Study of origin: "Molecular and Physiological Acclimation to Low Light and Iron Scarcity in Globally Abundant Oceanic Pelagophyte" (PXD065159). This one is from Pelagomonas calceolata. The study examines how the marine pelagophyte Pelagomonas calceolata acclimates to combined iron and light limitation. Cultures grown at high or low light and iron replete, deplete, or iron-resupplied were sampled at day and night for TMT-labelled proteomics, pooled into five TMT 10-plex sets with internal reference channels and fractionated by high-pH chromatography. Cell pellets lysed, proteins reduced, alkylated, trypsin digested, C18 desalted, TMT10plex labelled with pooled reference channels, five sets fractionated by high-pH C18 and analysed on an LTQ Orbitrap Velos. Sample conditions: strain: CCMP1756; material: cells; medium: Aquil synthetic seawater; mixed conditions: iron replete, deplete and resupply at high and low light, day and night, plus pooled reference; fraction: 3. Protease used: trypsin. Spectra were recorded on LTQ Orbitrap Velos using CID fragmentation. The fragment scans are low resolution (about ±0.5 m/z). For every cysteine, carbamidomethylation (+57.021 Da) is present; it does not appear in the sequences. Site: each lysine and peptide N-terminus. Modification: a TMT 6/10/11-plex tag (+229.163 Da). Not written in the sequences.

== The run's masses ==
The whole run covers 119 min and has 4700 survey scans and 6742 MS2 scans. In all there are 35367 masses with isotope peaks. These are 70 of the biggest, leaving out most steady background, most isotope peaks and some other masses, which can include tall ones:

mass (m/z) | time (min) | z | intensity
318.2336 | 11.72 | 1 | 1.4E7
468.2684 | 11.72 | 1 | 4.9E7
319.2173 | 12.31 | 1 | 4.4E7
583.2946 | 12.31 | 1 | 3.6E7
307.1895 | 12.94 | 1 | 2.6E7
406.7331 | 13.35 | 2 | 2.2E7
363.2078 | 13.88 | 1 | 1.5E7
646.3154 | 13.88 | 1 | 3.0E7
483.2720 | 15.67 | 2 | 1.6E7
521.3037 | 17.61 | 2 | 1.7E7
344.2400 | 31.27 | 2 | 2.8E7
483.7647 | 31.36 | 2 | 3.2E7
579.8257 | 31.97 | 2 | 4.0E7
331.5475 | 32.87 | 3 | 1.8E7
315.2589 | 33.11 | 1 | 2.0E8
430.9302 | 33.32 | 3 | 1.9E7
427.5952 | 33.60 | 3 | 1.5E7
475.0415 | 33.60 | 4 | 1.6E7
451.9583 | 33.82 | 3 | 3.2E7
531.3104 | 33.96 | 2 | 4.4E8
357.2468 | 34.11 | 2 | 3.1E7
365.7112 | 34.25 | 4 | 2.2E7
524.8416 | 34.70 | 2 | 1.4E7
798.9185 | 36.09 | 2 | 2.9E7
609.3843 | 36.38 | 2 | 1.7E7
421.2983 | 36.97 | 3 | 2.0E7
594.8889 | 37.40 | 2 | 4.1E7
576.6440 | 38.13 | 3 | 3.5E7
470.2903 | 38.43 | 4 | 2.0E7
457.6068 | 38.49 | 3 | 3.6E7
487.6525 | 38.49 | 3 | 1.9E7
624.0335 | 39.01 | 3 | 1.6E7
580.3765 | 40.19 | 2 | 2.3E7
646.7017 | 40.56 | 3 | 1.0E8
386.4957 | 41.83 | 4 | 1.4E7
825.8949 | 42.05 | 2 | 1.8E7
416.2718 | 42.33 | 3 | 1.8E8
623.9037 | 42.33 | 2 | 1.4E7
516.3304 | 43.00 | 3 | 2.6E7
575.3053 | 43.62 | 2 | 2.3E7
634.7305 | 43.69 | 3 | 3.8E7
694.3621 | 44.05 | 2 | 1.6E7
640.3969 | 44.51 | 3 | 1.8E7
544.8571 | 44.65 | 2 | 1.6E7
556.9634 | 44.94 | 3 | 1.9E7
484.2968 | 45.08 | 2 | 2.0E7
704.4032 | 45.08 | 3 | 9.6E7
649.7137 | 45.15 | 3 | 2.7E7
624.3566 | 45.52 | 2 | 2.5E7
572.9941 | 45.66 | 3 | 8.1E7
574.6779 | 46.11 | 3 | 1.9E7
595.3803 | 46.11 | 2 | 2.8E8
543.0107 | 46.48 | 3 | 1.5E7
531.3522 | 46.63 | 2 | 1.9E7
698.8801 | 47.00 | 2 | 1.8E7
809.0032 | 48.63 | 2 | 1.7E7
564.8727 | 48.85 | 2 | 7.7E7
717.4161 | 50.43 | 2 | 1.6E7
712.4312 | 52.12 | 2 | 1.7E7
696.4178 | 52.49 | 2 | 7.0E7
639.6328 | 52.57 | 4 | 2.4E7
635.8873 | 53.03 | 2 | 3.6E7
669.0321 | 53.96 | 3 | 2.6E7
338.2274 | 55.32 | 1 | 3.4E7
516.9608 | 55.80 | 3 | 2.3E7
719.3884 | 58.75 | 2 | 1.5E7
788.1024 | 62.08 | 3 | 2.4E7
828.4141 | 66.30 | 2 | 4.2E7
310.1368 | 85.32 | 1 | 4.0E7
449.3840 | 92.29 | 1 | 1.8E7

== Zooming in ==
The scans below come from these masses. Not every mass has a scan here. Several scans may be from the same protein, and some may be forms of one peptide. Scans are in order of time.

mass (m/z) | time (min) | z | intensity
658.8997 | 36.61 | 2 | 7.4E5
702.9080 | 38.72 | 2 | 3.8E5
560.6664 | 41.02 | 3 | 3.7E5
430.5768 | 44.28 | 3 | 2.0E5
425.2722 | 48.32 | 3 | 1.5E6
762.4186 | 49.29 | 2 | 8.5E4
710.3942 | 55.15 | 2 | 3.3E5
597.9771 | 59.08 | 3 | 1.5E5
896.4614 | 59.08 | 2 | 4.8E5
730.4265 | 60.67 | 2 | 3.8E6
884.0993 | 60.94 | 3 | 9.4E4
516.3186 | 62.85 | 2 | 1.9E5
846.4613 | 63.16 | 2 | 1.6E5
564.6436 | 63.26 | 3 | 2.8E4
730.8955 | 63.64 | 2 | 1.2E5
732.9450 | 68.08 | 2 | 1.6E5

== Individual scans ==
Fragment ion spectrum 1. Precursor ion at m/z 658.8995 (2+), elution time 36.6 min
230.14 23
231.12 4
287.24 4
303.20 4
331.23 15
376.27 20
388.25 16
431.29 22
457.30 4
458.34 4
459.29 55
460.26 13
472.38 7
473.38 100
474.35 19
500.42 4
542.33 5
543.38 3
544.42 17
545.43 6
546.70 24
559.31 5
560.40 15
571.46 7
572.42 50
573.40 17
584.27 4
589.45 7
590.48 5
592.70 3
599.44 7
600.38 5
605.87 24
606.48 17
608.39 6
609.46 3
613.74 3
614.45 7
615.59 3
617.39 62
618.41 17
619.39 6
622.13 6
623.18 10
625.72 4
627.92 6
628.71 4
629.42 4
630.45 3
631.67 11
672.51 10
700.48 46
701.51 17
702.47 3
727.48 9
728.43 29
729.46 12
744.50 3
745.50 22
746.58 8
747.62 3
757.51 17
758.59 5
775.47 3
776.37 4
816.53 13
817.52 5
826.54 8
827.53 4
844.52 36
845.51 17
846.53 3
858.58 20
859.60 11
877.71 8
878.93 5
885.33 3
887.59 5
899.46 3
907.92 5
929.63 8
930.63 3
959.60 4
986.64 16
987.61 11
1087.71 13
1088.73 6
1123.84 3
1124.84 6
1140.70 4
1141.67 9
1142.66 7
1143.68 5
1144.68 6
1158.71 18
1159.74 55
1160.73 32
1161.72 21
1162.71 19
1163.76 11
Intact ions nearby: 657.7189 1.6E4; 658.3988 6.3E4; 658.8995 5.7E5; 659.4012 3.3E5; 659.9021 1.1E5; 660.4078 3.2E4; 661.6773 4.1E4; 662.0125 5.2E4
Proposed peptides:
* TGALQGSPK [99%]
Fragment assignments: 376.27 [y1], 473.38 [y2], 560.40 [y3], 617.39 [y4], 745.50 [y5], 858.58 [y6], 929.63 [y7], 986.64 [y8], 331.23 [b1], 388.25 [b2], 459.29 [b3], 572.42 [b4], 700.48 [b5], 757.51 [b6], 844.52 [b7], 599.44 [y4-18], 727.48 [y5-18], 728.43 [y5-17], 826.54 [b7-18], 303.20 [a1], 431.29 [a3], 544.42 [a4], 672.51 [a5], 816.53 [a7], 460.26 [b3 iso1], 474.35 [y2 iso1], 573.40 [b4 iso1], 618.41 [y4 iso1], 701.51 [b5 iso1], 729.46 [y5-17 iso1], 746.58 [y5 iso1], 758.59 [b6 iso1], 845.51 [b7 iso1], 859.60 [y6 iso1], 930.63 [y7 iso1], 987.61 [y8 iso1]

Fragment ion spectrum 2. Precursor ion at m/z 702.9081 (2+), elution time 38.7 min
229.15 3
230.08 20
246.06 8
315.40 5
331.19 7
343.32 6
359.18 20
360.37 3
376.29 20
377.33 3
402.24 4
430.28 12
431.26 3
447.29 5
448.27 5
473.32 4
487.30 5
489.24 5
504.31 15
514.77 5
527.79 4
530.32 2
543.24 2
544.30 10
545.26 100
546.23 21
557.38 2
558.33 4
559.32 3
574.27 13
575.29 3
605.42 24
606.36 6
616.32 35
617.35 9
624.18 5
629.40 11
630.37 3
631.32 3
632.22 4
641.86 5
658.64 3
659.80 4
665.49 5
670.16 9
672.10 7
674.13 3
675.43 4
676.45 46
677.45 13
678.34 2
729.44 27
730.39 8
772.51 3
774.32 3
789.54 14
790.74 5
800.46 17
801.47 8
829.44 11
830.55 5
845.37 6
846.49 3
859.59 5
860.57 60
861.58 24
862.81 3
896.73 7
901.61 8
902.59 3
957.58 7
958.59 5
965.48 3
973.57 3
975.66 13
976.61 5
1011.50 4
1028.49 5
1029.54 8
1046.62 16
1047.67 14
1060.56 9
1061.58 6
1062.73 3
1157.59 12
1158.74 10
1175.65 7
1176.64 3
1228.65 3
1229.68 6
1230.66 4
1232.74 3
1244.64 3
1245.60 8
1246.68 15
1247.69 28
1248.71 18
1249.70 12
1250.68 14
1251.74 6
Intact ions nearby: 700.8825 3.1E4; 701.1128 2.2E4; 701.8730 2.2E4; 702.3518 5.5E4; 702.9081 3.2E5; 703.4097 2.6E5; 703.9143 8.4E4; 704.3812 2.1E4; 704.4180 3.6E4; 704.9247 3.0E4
Proposed peptides:
* EADAIATQK [99%]
Fragment assignments: 376.29 [y1], 504.31 [y2], 605.42 [y3], 676.45 [y4], 789.54 [y5], 860.57 [y6], 975.66 [y7], 1046.62 [y8], 359.18 [b1], 430.28 [b2], 545.26 [b3], 616.32 [b4], 729.44 [b5], 800.46 [b6], 901.61 [b7], 1029.54 [b8], 487.30 [y2-17], 957.58 [y7-18], 1011.50 [b8-18], 331.19 [a1], 402.24 [a2], 360.37 [b1 iso1], 377.33 [y1 iso1], 431.26 [b2 iso1], 546.23 [b3 iso1], 606.36 [y3 iso1], 617.35 [b4 iso1], 677.45 [y4 iso1], 730.39 [b5 iso1], 790.74 [y5 iso1], 801.47 [b6 iso1], 861.58 [y6 iso1], 902.59 [b7 iso1], 976.61 [y7 iso1], 1047.67 [y8 iso1]

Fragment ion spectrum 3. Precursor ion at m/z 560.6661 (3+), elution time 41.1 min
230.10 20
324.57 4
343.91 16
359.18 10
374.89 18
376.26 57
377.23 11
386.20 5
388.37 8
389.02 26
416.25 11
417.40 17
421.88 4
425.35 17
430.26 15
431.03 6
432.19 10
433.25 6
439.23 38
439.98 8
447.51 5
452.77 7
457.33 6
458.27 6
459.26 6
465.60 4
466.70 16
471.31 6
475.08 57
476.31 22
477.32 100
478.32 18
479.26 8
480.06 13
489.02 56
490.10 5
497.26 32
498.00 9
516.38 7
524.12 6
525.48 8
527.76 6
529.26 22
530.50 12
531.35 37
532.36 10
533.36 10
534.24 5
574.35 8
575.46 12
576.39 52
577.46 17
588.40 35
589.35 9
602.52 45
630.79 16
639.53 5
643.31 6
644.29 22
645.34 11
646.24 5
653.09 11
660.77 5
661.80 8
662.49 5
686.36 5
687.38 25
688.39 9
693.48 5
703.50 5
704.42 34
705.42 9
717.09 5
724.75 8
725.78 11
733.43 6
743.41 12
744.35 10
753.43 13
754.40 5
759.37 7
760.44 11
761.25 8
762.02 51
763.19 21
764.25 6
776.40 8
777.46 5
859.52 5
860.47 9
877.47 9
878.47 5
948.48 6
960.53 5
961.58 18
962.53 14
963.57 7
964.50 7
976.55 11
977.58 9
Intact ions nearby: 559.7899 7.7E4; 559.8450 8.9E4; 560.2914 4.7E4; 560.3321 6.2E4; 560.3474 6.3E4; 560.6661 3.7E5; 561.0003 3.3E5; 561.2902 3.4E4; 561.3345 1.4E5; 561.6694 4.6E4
Proposed peptides:
* RFGGETVQVTK [99%]
Fragment assignments: 376.26 [y1], 477.32 [y2], 576.39 [y3], 704.42 [y4], 452.77 [y6^2], 574.35 [y9^2], 386.20 [b1], 533.36 [b2], 776.40 [b5], 389.02 [b5^2], 877.47 [b6], 439.23 [b6^2], 976.55 [b7], 489.02 [b7^2], 602.52 [b9^2], 653.09 [b10^2], 459.26 [y2-18], 687.38 [y4-17], 377.23 [y1 iso1], 478.32 [y2 iso1], 577.46 [y3 iso1], 688.39 [y4-17 iso1], 705.42 [y4 iso1], 777.46 [b5 iso1], 878.47 [b6 iso1], 977.58 [b7 iso1]

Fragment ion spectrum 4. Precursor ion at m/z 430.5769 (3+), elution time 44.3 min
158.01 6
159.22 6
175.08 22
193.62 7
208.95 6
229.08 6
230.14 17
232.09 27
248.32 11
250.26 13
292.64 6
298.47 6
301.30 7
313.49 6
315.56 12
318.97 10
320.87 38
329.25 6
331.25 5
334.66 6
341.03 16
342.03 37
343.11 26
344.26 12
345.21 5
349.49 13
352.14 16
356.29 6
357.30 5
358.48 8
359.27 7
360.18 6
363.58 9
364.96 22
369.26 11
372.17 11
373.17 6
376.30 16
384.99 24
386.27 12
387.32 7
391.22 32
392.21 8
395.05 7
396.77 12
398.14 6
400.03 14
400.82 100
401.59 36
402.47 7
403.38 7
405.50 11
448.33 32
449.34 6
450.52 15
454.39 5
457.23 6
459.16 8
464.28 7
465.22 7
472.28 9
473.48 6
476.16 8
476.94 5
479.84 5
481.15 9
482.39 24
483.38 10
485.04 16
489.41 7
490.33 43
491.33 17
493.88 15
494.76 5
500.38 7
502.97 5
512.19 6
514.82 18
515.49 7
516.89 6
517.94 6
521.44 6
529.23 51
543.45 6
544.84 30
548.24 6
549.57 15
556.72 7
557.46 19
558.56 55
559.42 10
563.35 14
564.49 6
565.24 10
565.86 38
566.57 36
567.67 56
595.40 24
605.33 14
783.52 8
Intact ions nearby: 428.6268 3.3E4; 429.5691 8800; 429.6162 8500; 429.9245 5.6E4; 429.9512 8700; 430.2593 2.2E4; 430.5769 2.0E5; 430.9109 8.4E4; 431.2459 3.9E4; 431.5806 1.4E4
Proposed peptides:
* RLWDVSER [99%]
Fragment assignments: 175.08 [y1], 391.22 [y3], 490.33 [y4], 605.33 [y5], 386.27 [b1], 250.26 [b2^2], 400.82 [b4^2], 450.52 [b5^2], 493.88 [b6^2], 558.56 [b7^2], 482.39 [b2-17], 159.22 [imm W], 392.21 [y3 iso1], 483.38 [b2-17 iso1], 491.33 [y4 iso1]

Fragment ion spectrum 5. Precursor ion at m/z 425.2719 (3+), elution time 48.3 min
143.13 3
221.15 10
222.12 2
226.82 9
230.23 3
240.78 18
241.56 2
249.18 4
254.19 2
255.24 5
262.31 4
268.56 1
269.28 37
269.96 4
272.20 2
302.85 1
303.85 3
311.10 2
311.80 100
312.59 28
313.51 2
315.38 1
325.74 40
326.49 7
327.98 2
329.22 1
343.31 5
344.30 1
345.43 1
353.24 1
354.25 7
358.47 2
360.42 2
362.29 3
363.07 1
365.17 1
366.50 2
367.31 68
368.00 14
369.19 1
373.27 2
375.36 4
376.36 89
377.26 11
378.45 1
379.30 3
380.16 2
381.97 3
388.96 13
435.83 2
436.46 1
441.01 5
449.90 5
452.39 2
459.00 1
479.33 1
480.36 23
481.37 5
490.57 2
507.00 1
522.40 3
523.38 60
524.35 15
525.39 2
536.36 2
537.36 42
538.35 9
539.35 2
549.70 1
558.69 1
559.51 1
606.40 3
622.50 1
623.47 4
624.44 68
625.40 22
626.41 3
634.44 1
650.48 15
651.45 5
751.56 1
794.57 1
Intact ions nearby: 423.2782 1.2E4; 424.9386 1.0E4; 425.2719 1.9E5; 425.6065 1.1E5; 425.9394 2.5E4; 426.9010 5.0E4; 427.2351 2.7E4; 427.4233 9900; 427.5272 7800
Proposed peptides:
* LHGITFK [99%]
Fragment assignments: 376.36 [y1], 523.38 [y2], 262.31 [y2^2], 624.44 [y3], 343.31 [b1], 480.36 [b2], 240.78 [b2^2], 537.36 [b3], 269.28 [b3^2], 650.48 [b4], 325.74 [b4^2], 449.90 [b6^2], 606.40 [y3-18], 388.96 [y5-18^2], 367.31 [b5-18^2], 377.26 [y1 iso1], 481.37 [b2 iso1], 524.35 [y2 iso1], 538.35 [b3 iso1], 625.40 [y3 iso1], 651.45 [b4 iso1]

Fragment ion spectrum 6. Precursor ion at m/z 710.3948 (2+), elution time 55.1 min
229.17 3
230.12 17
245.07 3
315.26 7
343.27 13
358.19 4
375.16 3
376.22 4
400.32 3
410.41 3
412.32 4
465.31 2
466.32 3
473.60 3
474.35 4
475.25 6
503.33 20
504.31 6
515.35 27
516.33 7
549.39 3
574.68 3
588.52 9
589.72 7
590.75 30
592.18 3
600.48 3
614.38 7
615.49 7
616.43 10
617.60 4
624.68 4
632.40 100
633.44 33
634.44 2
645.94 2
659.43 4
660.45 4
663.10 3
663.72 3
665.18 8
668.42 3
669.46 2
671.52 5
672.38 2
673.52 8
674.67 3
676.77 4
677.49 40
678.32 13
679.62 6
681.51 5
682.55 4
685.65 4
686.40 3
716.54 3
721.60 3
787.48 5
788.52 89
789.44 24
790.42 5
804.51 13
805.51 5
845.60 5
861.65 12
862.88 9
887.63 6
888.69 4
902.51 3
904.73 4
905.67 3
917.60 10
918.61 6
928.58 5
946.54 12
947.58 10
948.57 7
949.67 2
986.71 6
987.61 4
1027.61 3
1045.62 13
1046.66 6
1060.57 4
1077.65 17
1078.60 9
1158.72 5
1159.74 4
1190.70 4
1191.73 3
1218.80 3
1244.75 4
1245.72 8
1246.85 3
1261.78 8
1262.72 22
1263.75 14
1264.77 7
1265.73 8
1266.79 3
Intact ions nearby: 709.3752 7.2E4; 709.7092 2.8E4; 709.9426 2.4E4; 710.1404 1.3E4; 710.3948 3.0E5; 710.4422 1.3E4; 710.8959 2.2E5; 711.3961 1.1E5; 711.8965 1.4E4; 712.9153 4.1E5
Proposed peptides:
* LCLGDGTVLSR [99%]
Fragment assignments: 474.35 [y4], 632.40 [y6], 804.51 [y8], 917.60 [y9], 1077.65 [y10], 343.27 [b1], 503.33 [b2], 616.43 [b3], 673.52 [b4], 788.52 [b5], 845.60 [b6], 946.54 [b7], 1045.62 [b8], 1158.72 [b9], 1245.72 [b10], 614.38 [y6-18], 787.48 [y8-17], 1060.57 [y10-17], 928.58 [b7-18], 1027.61 [b8-18], 315.26 [a1], 588.52 [a3], 504.31 [b2 iso1], 617.60 [b3 iso1], 633.44 [y6 iso1], 674.67 [b4 iso1], 789.44 [b5 iso1], 805.51 [y8 iso1], 1046.66 [b8 iso1], 1078.60 [y10 iso1], 1159.74 [b9 iso1], 1246.85 [b10 iso1]

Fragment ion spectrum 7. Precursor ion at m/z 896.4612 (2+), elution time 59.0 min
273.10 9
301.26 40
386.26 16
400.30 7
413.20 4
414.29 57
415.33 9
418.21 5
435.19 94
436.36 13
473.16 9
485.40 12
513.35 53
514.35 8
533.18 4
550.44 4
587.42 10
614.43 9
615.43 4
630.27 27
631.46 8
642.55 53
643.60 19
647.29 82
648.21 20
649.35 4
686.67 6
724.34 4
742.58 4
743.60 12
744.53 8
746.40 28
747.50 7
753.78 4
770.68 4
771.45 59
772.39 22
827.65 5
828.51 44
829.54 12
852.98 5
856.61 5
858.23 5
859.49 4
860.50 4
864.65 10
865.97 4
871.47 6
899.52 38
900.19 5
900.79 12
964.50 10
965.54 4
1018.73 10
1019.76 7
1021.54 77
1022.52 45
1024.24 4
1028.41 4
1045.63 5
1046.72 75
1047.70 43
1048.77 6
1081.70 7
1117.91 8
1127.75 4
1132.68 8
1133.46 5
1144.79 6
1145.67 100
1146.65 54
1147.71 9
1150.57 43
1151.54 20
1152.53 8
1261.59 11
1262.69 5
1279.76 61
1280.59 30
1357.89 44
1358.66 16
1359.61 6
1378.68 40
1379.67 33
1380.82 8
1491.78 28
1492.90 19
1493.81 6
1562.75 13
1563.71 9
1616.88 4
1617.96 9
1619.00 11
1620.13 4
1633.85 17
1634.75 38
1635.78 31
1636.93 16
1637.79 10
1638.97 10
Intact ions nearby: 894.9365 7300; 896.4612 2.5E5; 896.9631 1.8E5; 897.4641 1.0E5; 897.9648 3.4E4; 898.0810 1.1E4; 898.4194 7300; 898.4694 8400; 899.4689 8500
Proposed peptides:
* ALVEEGAFVPDMER [99%]
Fragment assignments: 435.19 [y3], 647.29 [y5], 746.40 [y6], 964.50 [y8], 1021.54 [y9], 1150.57 [y10], 1279.76 [y11], 1378.68 [y12], 1491.78 [y13], 301.26 [b1], 414.29 [b2], 513.35 [b3], 642.55 [b4], 771.45 [b5], 828.51 [b6], 899.52 [b7], 1046.72 [b8], 1145.67 [b9], 1357.89 [b11], 1617.96 [b13], 418.21 [y3-17], 533.18 [y4-17], 630.27 [y5-17], 1132.68 [y10-18], 1261.59 [y11-18], 1127.75 [b9-18], 386.26 [a2], 485.40 [a3], 614.43 [a4], 871.47 [a7], 415.33 [b2 iso1], 436.36 [y3 iso1], 514.35 [b3 iso1], 631.46 [y5-17 iso1], 643.60 [b4 iso1], 648.21 [y5 iso1], 747.50 [y6 iso1], 772.39 [b5 iso1], 829.54 [b6 iso1], 965.54 [y8 iso1], 1022.52 [y9 iso1], 1047.70 [b8 iso1], 1146.65 [b9 iso1], 1151.54 [y10 iso1], 1262.69 [y11-18 iso1], 1280.59 [y11 iso1], 1379.67 [y12 iso1], 1492.90 [y13 iso1], 1619.00 [b13 iso1]

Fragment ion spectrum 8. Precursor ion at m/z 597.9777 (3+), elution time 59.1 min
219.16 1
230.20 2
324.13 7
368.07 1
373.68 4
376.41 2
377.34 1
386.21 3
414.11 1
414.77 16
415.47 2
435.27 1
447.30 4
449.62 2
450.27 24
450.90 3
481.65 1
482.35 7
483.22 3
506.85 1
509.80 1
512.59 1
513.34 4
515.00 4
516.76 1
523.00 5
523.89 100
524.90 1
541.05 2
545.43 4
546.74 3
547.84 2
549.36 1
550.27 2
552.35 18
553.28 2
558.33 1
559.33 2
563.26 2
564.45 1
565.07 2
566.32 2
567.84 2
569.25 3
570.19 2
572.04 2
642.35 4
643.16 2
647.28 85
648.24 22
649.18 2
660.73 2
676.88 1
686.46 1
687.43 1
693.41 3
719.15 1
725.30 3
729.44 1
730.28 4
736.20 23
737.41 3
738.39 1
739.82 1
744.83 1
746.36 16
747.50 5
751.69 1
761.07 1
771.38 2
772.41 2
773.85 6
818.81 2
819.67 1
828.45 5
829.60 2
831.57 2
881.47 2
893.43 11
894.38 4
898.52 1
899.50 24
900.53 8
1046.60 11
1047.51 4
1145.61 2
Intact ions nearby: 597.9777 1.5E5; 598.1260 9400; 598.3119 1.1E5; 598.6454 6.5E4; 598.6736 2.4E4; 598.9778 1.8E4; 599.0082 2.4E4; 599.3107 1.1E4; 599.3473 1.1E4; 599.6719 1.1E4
Same neutral mass as scan 7, in a different charge state and at about the same time. Recurring here: scan 7's b3, b4, b6, b7, b8, y5 and y6.
Proposed peptides:
* ALVEEGAFVPDMER [99%]
Fragment assignments: 550.27 [y4], 647.28 [y5], 324.13 [y5^2], 746.36 [y6], 373.68 [y6^2], 893.43 [y7], 447.30 [y7^2], 513.34 [b3], 642.35 [b4], 828.45 [b6], 414.77 [b6^2], 899.50 [b7], 450.27 [b7^2], 1046.60 [b8], 523.89 [b8^2], 736.20 [b12-18^2], 643.16 [b4 iso1], 648.24 [y5 iso1], 747.50 [y6 iso1], 829.60 [b6 iso1], 894.38 [y7 iso1], 900.53 [b7 iso1], 1047.51 [b8 iso1]

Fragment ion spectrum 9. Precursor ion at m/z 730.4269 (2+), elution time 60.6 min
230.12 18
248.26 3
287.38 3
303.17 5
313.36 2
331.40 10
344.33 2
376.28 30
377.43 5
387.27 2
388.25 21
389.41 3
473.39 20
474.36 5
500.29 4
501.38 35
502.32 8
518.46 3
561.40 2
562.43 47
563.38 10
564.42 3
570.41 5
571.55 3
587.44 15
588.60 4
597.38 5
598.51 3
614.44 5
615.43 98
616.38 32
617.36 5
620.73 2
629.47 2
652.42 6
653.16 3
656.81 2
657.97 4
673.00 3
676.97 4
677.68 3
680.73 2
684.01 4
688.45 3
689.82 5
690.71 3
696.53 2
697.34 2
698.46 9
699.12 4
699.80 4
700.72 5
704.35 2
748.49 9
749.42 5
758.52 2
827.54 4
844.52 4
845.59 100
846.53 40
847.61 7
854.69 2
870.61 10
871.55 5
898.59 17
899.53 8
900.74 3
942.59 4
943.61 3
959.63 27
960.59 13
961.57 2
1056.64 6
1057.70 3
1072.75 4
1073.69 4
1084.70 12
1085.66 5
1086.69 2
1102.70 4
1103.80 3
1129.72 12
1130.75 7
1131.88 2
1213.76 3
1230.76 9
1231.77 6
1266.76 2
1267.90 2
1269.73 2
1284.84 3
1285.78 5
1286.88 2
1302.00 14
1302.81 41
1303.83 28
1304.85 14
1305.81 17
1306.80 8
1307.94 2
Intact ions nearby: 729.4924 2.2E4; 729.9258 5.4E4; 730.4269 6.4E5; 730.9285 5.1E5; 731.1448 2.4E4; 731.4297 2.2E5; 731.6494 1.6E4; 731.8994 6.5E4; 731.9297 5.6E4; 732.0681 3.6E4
Proposed peptides:
* TGLNPWWK [99%]
Fragment assignments: 376.28 [y1], 562.43 [y2], 748.49 [y3], 845.59 [y4], 959.63 [y5], 1072.75 [y6], 1129.72 [y7], 331.40 [b1], 388.25 [b2], 501.38 [b3], 615.43 [b4], 898.59 [b6], 1084.70 [b7], 827.54 [y4-18], 942.59 [y5-17], 597.38 [b4-18], 473.39 [a3], 587.44 [a4], 870.61 [a6], 1056.64 [a7], 377.43 [y1 iso1], 389.41 [b2 iso1], 502.32 [b3 iso1], 563.38 [y2 iso1], 616.38 [b4 iso1], 749.42 [y3 iso1], 846.53 [y4 iso1], 899.53 [b6 iso1], 943.61 [y5-17 iso1], 960.59 [y5 iso1], 1085.66 [b7 iso1], 1130.75 [y7 iso1]

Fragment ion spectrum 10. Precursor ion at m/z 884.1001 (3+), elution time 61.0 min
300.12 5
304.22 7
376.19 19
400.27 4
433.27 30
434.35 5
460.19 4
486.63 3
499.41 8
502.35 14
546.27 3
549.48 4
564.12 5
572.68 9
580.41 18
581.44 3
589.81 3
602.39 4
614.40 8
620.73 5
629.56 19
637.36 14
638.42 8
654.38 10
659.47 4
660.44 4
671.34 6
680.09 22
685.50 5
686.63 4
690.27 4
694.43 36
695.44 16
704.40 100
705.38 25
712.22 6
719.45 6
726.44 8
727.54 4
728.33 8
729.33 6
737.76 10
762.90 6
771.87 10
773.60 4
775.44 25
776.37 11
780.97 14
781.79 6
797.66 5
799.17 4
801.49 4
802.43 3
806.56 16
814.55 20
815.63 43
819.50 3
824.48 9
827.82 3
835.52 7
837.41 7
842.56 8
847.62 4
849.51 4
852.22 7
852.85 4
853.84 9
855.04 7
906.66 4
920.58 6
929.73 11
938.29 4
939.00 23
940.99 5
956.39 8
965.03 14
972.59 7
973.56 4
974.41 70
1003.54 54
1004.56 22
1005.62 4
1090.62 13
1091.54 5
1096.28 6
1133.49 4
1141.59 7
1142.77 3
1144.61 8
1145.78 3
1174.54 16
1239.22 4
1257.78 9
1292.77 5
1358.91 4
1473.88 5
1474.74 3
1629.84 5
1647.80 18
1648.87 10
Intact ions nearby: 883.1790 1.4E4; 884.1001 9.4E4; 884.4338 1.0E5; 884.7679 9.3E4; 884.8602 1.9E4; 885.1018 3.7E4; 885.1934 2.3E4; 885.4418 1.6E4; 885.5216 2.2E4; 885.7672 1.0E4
Proposed peptides:
* AVVDAEGTGDLTDSSPMAPFGVER [99%]
Fragment assignments: 304.22 [y2], 460.19 [y4], 704.40 [y6], 775.44 [y7], 1003.54 [y9], 502.35 [y9^2], 1090.62 [y10], 1292.77 [y12], 400.27 [b2], 499.41 [b3], 614.40 [b4], 685.50 [b5], 814.55 [b6], 972.59 [b8], 1144.61 [b10], 1257.78 [b11], 629.56 [b11^2], 680.09 [b12^2], 1473.88 [b13], 737.76 [b13^2], 780.97 [b14^2], 1647.80 [b15], 824.48 [b15^2], 974.41 [b18^2], 1174.54 [b22^2], 728.33 [b13-18^2], 771.87 [b14-18^2], 1629.84 [b15-18], 815.63 [b15-18^2], 929.73 [b17-18^2], 965.03 [b18-18^2], 705.38 [y6 iso1], 776.37 [y7 iso1], 973.56 [b8 iso1], 1004.56 [y9 iso1], 1091.54 [y10 iso1], 1145.78 [b10 iso1], 1474.74 [b13 iso1], 1648.87 [b15 iso1]

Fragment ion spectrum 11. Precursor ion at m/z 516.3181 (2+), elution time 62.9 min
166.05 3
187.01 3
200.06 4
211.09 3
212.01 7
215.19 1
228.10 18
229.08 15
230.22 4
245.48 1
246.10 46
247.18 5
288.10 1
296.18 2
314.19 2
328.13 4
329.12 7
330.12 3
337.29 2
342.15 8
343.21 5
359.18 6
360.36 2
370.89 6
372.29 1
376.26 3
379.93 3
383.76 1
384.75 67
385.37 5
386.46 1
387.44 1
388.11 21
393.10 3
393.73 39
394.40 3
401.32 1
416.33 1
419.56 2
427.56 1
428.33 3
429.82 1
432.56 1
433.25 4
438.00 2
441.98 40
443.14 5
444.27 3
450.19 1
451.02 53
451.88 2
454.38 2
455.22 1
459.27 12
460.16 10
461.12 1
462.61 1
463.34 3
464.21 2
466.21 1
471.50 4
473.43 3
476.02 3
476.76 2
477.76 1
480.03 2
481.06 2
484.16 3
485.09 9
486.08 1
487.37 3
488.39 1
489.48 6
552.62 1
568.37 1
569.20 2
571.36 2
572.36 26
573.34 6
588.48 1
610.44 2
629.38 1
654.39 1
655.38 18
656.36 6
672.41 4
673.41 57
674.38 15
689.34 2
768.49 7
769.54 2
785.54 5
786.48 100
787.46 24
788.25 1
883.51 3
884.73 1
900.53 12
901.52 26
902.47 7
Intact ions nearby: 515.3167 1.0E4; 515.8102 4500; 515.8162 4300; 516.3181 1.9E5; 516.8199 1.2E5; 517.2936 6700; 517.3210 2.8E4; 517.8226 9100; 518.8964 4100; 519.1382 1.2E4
Proposed peptides:
* LTGATINL [90%]
Fragment assignments: 246.10 [y2], 359.18 [y3], 572.36 [b4], 673.41 [b5], 786.48 [b6], 900.53 [b7], 228.10 [y2-18], 342.15 [y3-17], 672.41 [y7-17], 655.38 [b5-18], 768.49 [b6-18], 883.51 [b7-17], 360.36 [y3 iso1], 573.34 [b4 iso1], 656.36 [b5-18 iso1], 674.38 [b5 iso1], 769.54 [b6-18 iso1], 787.46 [b6 iso1]

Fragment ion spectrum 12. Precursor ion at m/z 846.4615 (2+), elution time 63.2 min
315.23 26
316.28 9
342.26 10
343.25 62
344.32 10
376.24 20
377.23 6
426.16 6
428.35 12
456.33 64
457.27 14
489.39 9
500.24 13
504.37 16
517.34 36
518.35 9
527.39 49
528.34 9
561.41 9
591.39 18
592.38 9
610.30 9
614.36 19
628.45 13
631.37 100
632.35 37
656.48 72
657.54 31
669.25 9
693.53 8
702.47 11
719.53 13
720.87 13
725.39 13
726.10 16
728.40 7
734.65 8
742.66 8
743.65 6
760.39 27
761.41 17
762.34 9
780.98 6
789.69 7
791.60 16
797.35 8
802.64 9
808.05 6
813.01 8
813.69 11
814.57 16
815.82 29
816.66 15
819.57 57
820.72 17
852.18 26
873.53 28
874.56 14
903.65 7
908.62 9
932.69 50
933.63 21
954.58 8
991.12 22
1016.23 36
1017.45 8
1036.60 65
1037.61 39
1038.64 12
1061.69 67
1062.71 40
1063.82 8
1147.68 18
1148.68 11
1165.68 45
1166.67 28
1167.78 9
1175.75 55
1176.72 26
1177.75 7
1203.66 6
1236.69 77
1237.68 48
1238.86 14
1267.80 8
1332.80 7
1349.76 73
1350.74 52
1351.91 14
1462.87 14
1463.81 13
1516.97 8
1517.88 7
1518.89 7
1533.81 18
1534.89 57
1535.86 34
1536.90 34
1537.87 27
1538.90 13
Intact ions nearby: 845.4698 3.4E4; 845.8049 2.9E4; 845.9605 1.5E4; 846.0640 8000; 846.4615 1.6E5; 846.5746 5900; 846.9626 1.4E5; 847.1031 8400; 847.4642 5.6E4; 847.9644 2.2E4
Proposed peptides:
* LLAEYLENPSGTR [99%]
Fragment assignments: 517.34 [y5], 631.37 [y6], 760.39 [y7], 873.53 [y8], 1036.60 [y9], 1165.68 [y10], 1236.69 [y11], 1349.76 [y12], 343.25 [b1], 456.33 [b2], 527.39 [b3], 656.48 [b4], 819.57 [b5], 932.69 [b6], 1061.69 [b7], 1175.75 [b8], 1517.88 [b12], 614.36 [y6-17], 1332.80 [y12-17], 628.45 [a4], 791.60 [a5], 315.23 [y3-18 or a1], 428.35 [a2 or y8-18^2], 457.27 [b2 iso1], 518.35 [y5 iso1], 528.34 [b3 iso1], 632.35 [y6 iso1], 657.54 [b4 iso1], 761.41 [y7 iso1], 820.72 [b5 iso1], 874.56 [y8 iso1], 933.63 [b6 iso1], 1037.61 [y9 iso1], 1062.71 [b7 iso1], 1166.67 [y10 iso1], 1176.72 [b8 iso1], 1237.68 [y11 iso1], 1350.74 [y12 iso1], 1518.89 [b12 iso1]

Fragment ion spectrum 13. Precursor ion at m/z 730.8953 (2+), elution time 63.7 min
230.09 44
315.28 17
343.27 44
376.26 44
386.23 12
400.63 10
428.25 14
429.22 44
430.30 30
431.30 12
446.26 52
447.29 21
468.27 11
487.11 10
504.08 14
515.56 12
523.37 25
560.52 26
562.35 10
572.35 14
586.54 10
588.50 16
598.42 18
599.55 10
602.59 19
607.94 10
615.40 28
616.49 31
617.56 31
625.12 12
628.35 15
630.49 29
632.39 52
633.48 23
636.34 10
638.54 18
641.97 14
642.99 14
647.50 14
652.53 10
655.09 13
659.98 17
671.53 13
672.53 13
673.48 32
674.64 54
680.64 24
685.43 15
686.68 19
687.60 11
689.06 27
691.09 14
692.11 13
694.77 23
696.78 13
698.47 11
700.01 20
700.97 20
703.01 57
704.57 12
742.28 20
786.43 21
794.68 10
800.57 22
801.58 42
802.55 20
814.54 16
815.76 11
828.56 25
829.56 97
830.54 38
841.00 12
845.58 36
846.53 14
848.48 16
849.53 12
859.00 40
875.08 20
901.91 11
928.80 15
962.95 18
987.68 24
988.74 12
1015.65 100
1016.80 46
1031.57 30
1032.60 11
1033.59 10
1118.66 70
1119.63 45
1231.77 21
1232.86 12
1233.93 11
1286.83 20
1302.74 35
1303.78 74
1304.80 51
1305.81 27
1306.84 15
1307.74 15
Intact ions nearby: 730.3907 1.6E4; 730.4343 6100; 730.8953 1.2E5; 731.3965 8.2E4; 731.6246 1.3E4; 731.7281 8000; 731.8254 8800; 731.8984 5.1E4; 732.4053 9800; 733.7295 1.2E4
Proposed peptides:
* LSWNVWPSSR [98%]
Fragment assignments: 446.26 [y4], 632.39 [y5], 845.58 [y7], 1031.57 [y8], 1118.66 [y9], 343.27 [b1], 616.49 [b3], 829.56 [b5], 1015.65 [b6], 1286.83 [b9], 615.40 [y5-17], 598.42 [b3-18], 315.28 [a1], 588.50 [a3], 447.29 [y4 iso1], 633.48 [y5 iso1], 830.54 [b5 iso1], 846.53 [y7 iso1], 1016.80 [b6 iso1], 1032.60 [y8 iso1], 1119.63 [y9 iso1]

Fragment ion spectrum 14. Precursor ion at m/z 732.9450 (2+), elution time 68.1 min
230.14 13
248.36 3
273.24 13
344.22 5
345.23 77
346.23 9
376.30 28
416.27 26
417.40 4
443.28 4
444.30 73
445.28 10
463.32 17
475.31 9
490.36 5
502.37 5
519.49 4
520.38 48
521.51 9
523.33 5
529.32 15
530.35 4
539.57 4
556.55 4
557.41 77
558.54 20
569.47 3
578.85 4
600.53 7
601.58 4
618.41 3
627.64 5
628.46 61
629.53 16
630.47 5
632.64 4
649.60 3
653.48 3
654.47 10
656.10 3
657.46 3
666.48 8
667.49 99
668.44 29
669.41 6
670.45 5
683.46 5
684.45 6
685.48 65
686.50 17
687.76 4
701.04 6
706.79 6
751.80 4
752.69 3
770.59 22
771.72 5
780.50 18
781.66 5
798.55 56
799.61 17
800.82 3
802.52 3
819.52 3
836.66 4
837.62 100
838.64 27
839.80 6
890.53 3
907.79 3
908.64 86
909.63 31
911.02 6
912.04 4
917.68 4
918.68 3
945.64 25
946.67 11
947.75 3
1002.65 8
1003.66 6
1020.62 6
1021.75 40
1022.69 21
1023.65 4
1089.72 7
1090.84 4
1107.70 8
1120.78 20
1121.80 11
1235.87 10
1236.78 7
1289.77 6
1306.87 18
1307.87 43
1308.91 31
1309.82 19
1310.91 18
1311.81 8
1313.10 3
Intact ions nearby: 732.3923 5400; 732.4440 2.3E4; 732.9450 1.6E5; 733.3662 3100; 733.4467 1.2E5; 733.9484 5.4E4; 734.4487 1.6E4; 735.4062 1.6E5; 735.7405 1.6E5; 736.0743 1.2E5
Proposed peptides:
* DVLAGIFGSK [99%]
Fragment assignments: 376.30 [y1], 463.32 [y2], 520.38 [y3], 667.49 [y4], 780.50 [y5], 837.62 [y6], 908.64 [y7], 1021.75 [y8], 1120.78 [y9], 345.23 [b1], 444.30 [b2], 557.41 [b3], 628.46 [b4], 685.48 [b5], 798.55 [b6], 945.64 [b7], 1002.65 [b8], 1089.72 [b9], 819.52 [y6-18], 890.53 [y7-18], 416.27 [a2], 529.32 [a3], 600.53 [a4], 657.46 [a5], 770.59 [a6], 917.68 [a7], 445.28 [b2 iso1], 521.51 [y3 iso1], 558.54 [b3 iso1], 629.53 [b4 iso1], 668.44 [y4 iso1], 686.50 [b5 iso1], 781.66 [y5 iso1], 799.61 [b6 iso1], 838.64 [y6 iso1], 909.63 [y7 iso1], 946.67 [b7 iso1], 1022.69 [y8 iso1], 1090.84 [b9 iso1], 1121.80 [y9 iso1]

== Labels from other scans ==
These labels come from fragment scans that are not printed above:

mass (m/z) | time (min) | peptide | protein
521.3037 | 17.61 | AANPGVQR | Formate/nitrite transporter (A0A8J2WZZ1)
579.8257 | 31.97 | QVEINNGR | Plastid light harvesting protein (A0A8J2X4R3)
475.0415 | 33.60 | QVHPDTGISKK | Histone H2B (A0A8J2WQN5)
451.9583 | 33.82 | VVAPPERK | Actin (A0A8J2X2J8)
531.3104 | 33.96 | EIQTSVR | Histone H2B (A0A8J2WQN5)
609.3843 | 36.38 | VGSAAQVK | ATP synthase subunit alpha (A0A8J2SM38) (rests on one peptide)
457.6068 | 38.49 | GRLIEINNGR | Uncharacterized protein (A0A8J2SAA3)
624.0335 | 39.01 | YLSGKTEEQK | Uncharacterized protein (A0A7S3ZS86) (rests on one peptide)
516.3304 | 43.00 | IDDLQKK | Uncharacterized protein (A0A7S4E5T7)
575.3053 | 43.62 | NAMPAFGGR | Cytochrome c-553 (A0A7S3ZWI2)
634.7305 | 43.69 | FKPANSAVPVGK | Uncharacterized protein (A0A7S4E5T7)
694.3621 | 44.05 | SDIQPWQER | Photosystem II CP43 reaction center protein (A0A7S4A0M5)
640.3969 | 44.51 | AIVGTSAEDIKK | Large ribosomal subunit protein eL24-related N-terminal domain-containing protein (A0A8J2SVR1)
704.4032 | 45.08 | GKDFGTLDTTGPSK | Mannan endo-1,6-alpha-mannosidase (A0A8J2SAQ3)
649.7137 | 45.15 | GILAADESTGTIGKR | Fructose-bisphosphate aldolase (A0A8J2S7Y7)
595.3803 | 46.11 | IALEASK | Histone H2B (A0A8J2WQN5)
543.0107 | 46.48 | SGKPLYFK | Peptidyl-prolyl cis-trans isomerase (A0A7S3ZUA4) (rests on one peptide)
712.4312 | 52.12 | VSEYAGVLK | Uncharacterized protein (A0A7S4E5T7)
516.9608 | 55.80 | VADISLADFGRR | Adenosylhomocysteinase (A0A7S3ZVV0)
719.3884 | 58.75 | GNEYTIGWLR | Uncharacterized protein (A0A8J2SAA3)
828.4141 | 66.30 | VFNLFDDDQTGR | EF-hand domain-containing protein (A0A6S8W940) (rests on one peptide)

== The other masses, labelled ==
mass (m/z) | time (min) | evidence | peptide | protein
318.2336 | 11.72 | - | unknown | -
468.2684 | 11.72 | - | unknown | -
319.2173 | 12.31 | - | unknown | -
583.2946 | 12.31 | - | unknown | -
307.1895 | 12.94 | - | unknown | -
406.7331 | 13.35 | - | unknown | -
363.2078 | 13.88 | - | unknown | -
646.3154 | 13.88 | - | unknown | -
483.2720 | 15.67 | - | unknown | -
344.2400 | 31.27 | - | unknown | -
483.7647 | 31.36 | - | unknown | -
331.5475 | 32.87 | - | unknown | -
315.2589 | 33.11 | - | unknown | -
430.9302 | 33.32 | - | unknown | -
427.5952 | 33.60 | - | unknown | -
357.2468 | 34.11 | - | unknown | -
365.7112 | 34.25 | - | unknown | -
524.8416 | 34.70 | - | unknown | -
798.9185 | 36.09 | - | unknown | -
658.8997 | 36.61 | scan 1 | TGALQGSPK | Uncharacterized protein (A0A8J2X437)
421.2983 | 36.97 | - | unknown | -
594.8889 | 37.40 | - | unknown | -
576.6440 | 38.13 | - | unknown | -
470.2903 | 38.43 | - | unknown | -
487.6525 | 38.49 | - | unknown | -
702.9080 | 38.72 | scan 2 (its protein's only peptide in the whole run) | EADAIATQK | GMP synthase (glutamine-hydrolyzing) (A0A8J2S838) (rests on one peptide)
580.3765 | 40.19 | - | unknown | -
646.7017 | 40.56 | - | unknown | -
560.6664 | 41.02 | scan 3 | RFGGETVQVTK | BCNT-C domain-containing protein (A0A7S3ZTB3)
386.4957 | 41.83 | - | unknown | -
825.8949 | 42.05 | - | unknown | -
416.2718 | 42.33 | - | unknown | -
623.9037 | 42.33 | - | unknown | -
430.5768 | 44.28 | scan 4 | RLWDVSER | Protochlorophyllide reductase (A0A8J2S7Q7)
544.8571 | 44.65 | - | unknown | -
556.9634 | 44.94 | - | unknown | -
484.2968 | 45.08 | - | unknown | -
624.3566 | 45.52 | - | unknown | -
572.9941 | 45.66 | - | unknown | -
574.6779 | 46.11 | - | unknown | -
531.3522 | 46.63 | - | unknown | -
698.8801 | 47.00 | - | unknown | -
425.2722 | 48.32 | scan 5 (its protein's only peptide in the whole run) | LHGITFK | 60S ribosomal protein L31 (A0A6U1KMU7) (rests on one peptide)
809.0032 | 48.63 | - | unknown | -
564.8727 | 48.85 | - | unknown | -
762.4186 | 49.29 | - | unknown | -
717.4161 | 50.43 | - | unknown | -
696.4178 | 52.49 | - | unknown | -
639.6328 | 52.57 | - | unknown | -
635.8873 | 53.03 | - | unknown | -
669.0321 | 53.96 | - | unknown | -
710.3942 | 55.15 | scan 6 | LCLGDGTVLSR | Uncharacterized protein (A0A8J2X437)
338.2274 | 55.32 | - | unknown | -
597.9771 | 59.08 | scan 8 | ALVEEGAFVPDMER | plastoquinol--plastocyanin reductase (A0A7S3ZPL7)
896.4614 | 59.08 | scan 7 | ALVEEGAFVPDMER | plastoquinol--plastocyanin reductase (A0A7S3ZPL7)
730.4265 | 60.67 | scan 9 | TGLNPWWK | plastoquinol--plastocyanin reductase (A0A7S3ZPL7)
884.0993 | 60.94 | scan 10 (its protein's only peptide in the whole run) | AVVDAEGTGDLTDSSPMAPFGVER | Tripeptidyl-peptidase II (A0A8J2S7M2) (rests on one peptide)
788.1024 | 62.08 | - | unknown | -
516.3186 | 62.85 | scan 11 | LTGATINL | Protochlorophyllide reductase (A0A8J2S7Q7)
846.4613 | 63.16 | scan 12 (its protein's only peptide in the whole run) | LLAEYLENPSGTR | Coatomer subunit epsilon (A0A7S4A6L7) (rests on one peptide)
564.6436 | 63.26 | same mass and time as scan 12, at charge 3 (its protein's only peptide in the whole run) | LLAEYLENPSGTR | Coatomer subunit epsilon (A0A7S4A6L7) (rests on one peptide)
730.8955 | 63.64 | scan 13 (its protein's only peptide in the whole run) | LSWNVWPSSR | Protein transport protein SEC23 (A0A8J2WHU7) (rests on one peptide)
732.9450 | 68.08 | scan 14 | DVLAGIFGSK | BCNT-C domain-containing protein (A0A7S3ZTB3)
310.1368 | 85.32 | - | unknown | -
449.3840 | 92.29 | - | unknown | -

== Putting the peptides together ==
- Scans 1 and 6: 2 peptides of Uncharacterized protein (PECAL_5P28350, A0A8J2X437). These scans cover residues 142-152 and 525-533 of its 585 residues.
- Scans 3 and 14: 2 peptides of BCNT-C domain-containing protein (PCAL00307_LOCUS8767, A0A7S3ZTB3). These scans cover residues 389-398 and 441-451 of its 546 residues.
- Scans 4 and 11: 2 peptides of Protochlorophyllide reductase (PECAL_1P11870, A0A8J2S7Q7). These scans cover residues 351-366 of its 366 residues.
- Scans 7, 8 and 9: 2 peptides of plastoquinol--plastocyanin reductase (PCAL00307_LOCUS5204, A0A7S3ZPL7). These scans cover residues 53-66 and 224-231 of its 231 residues.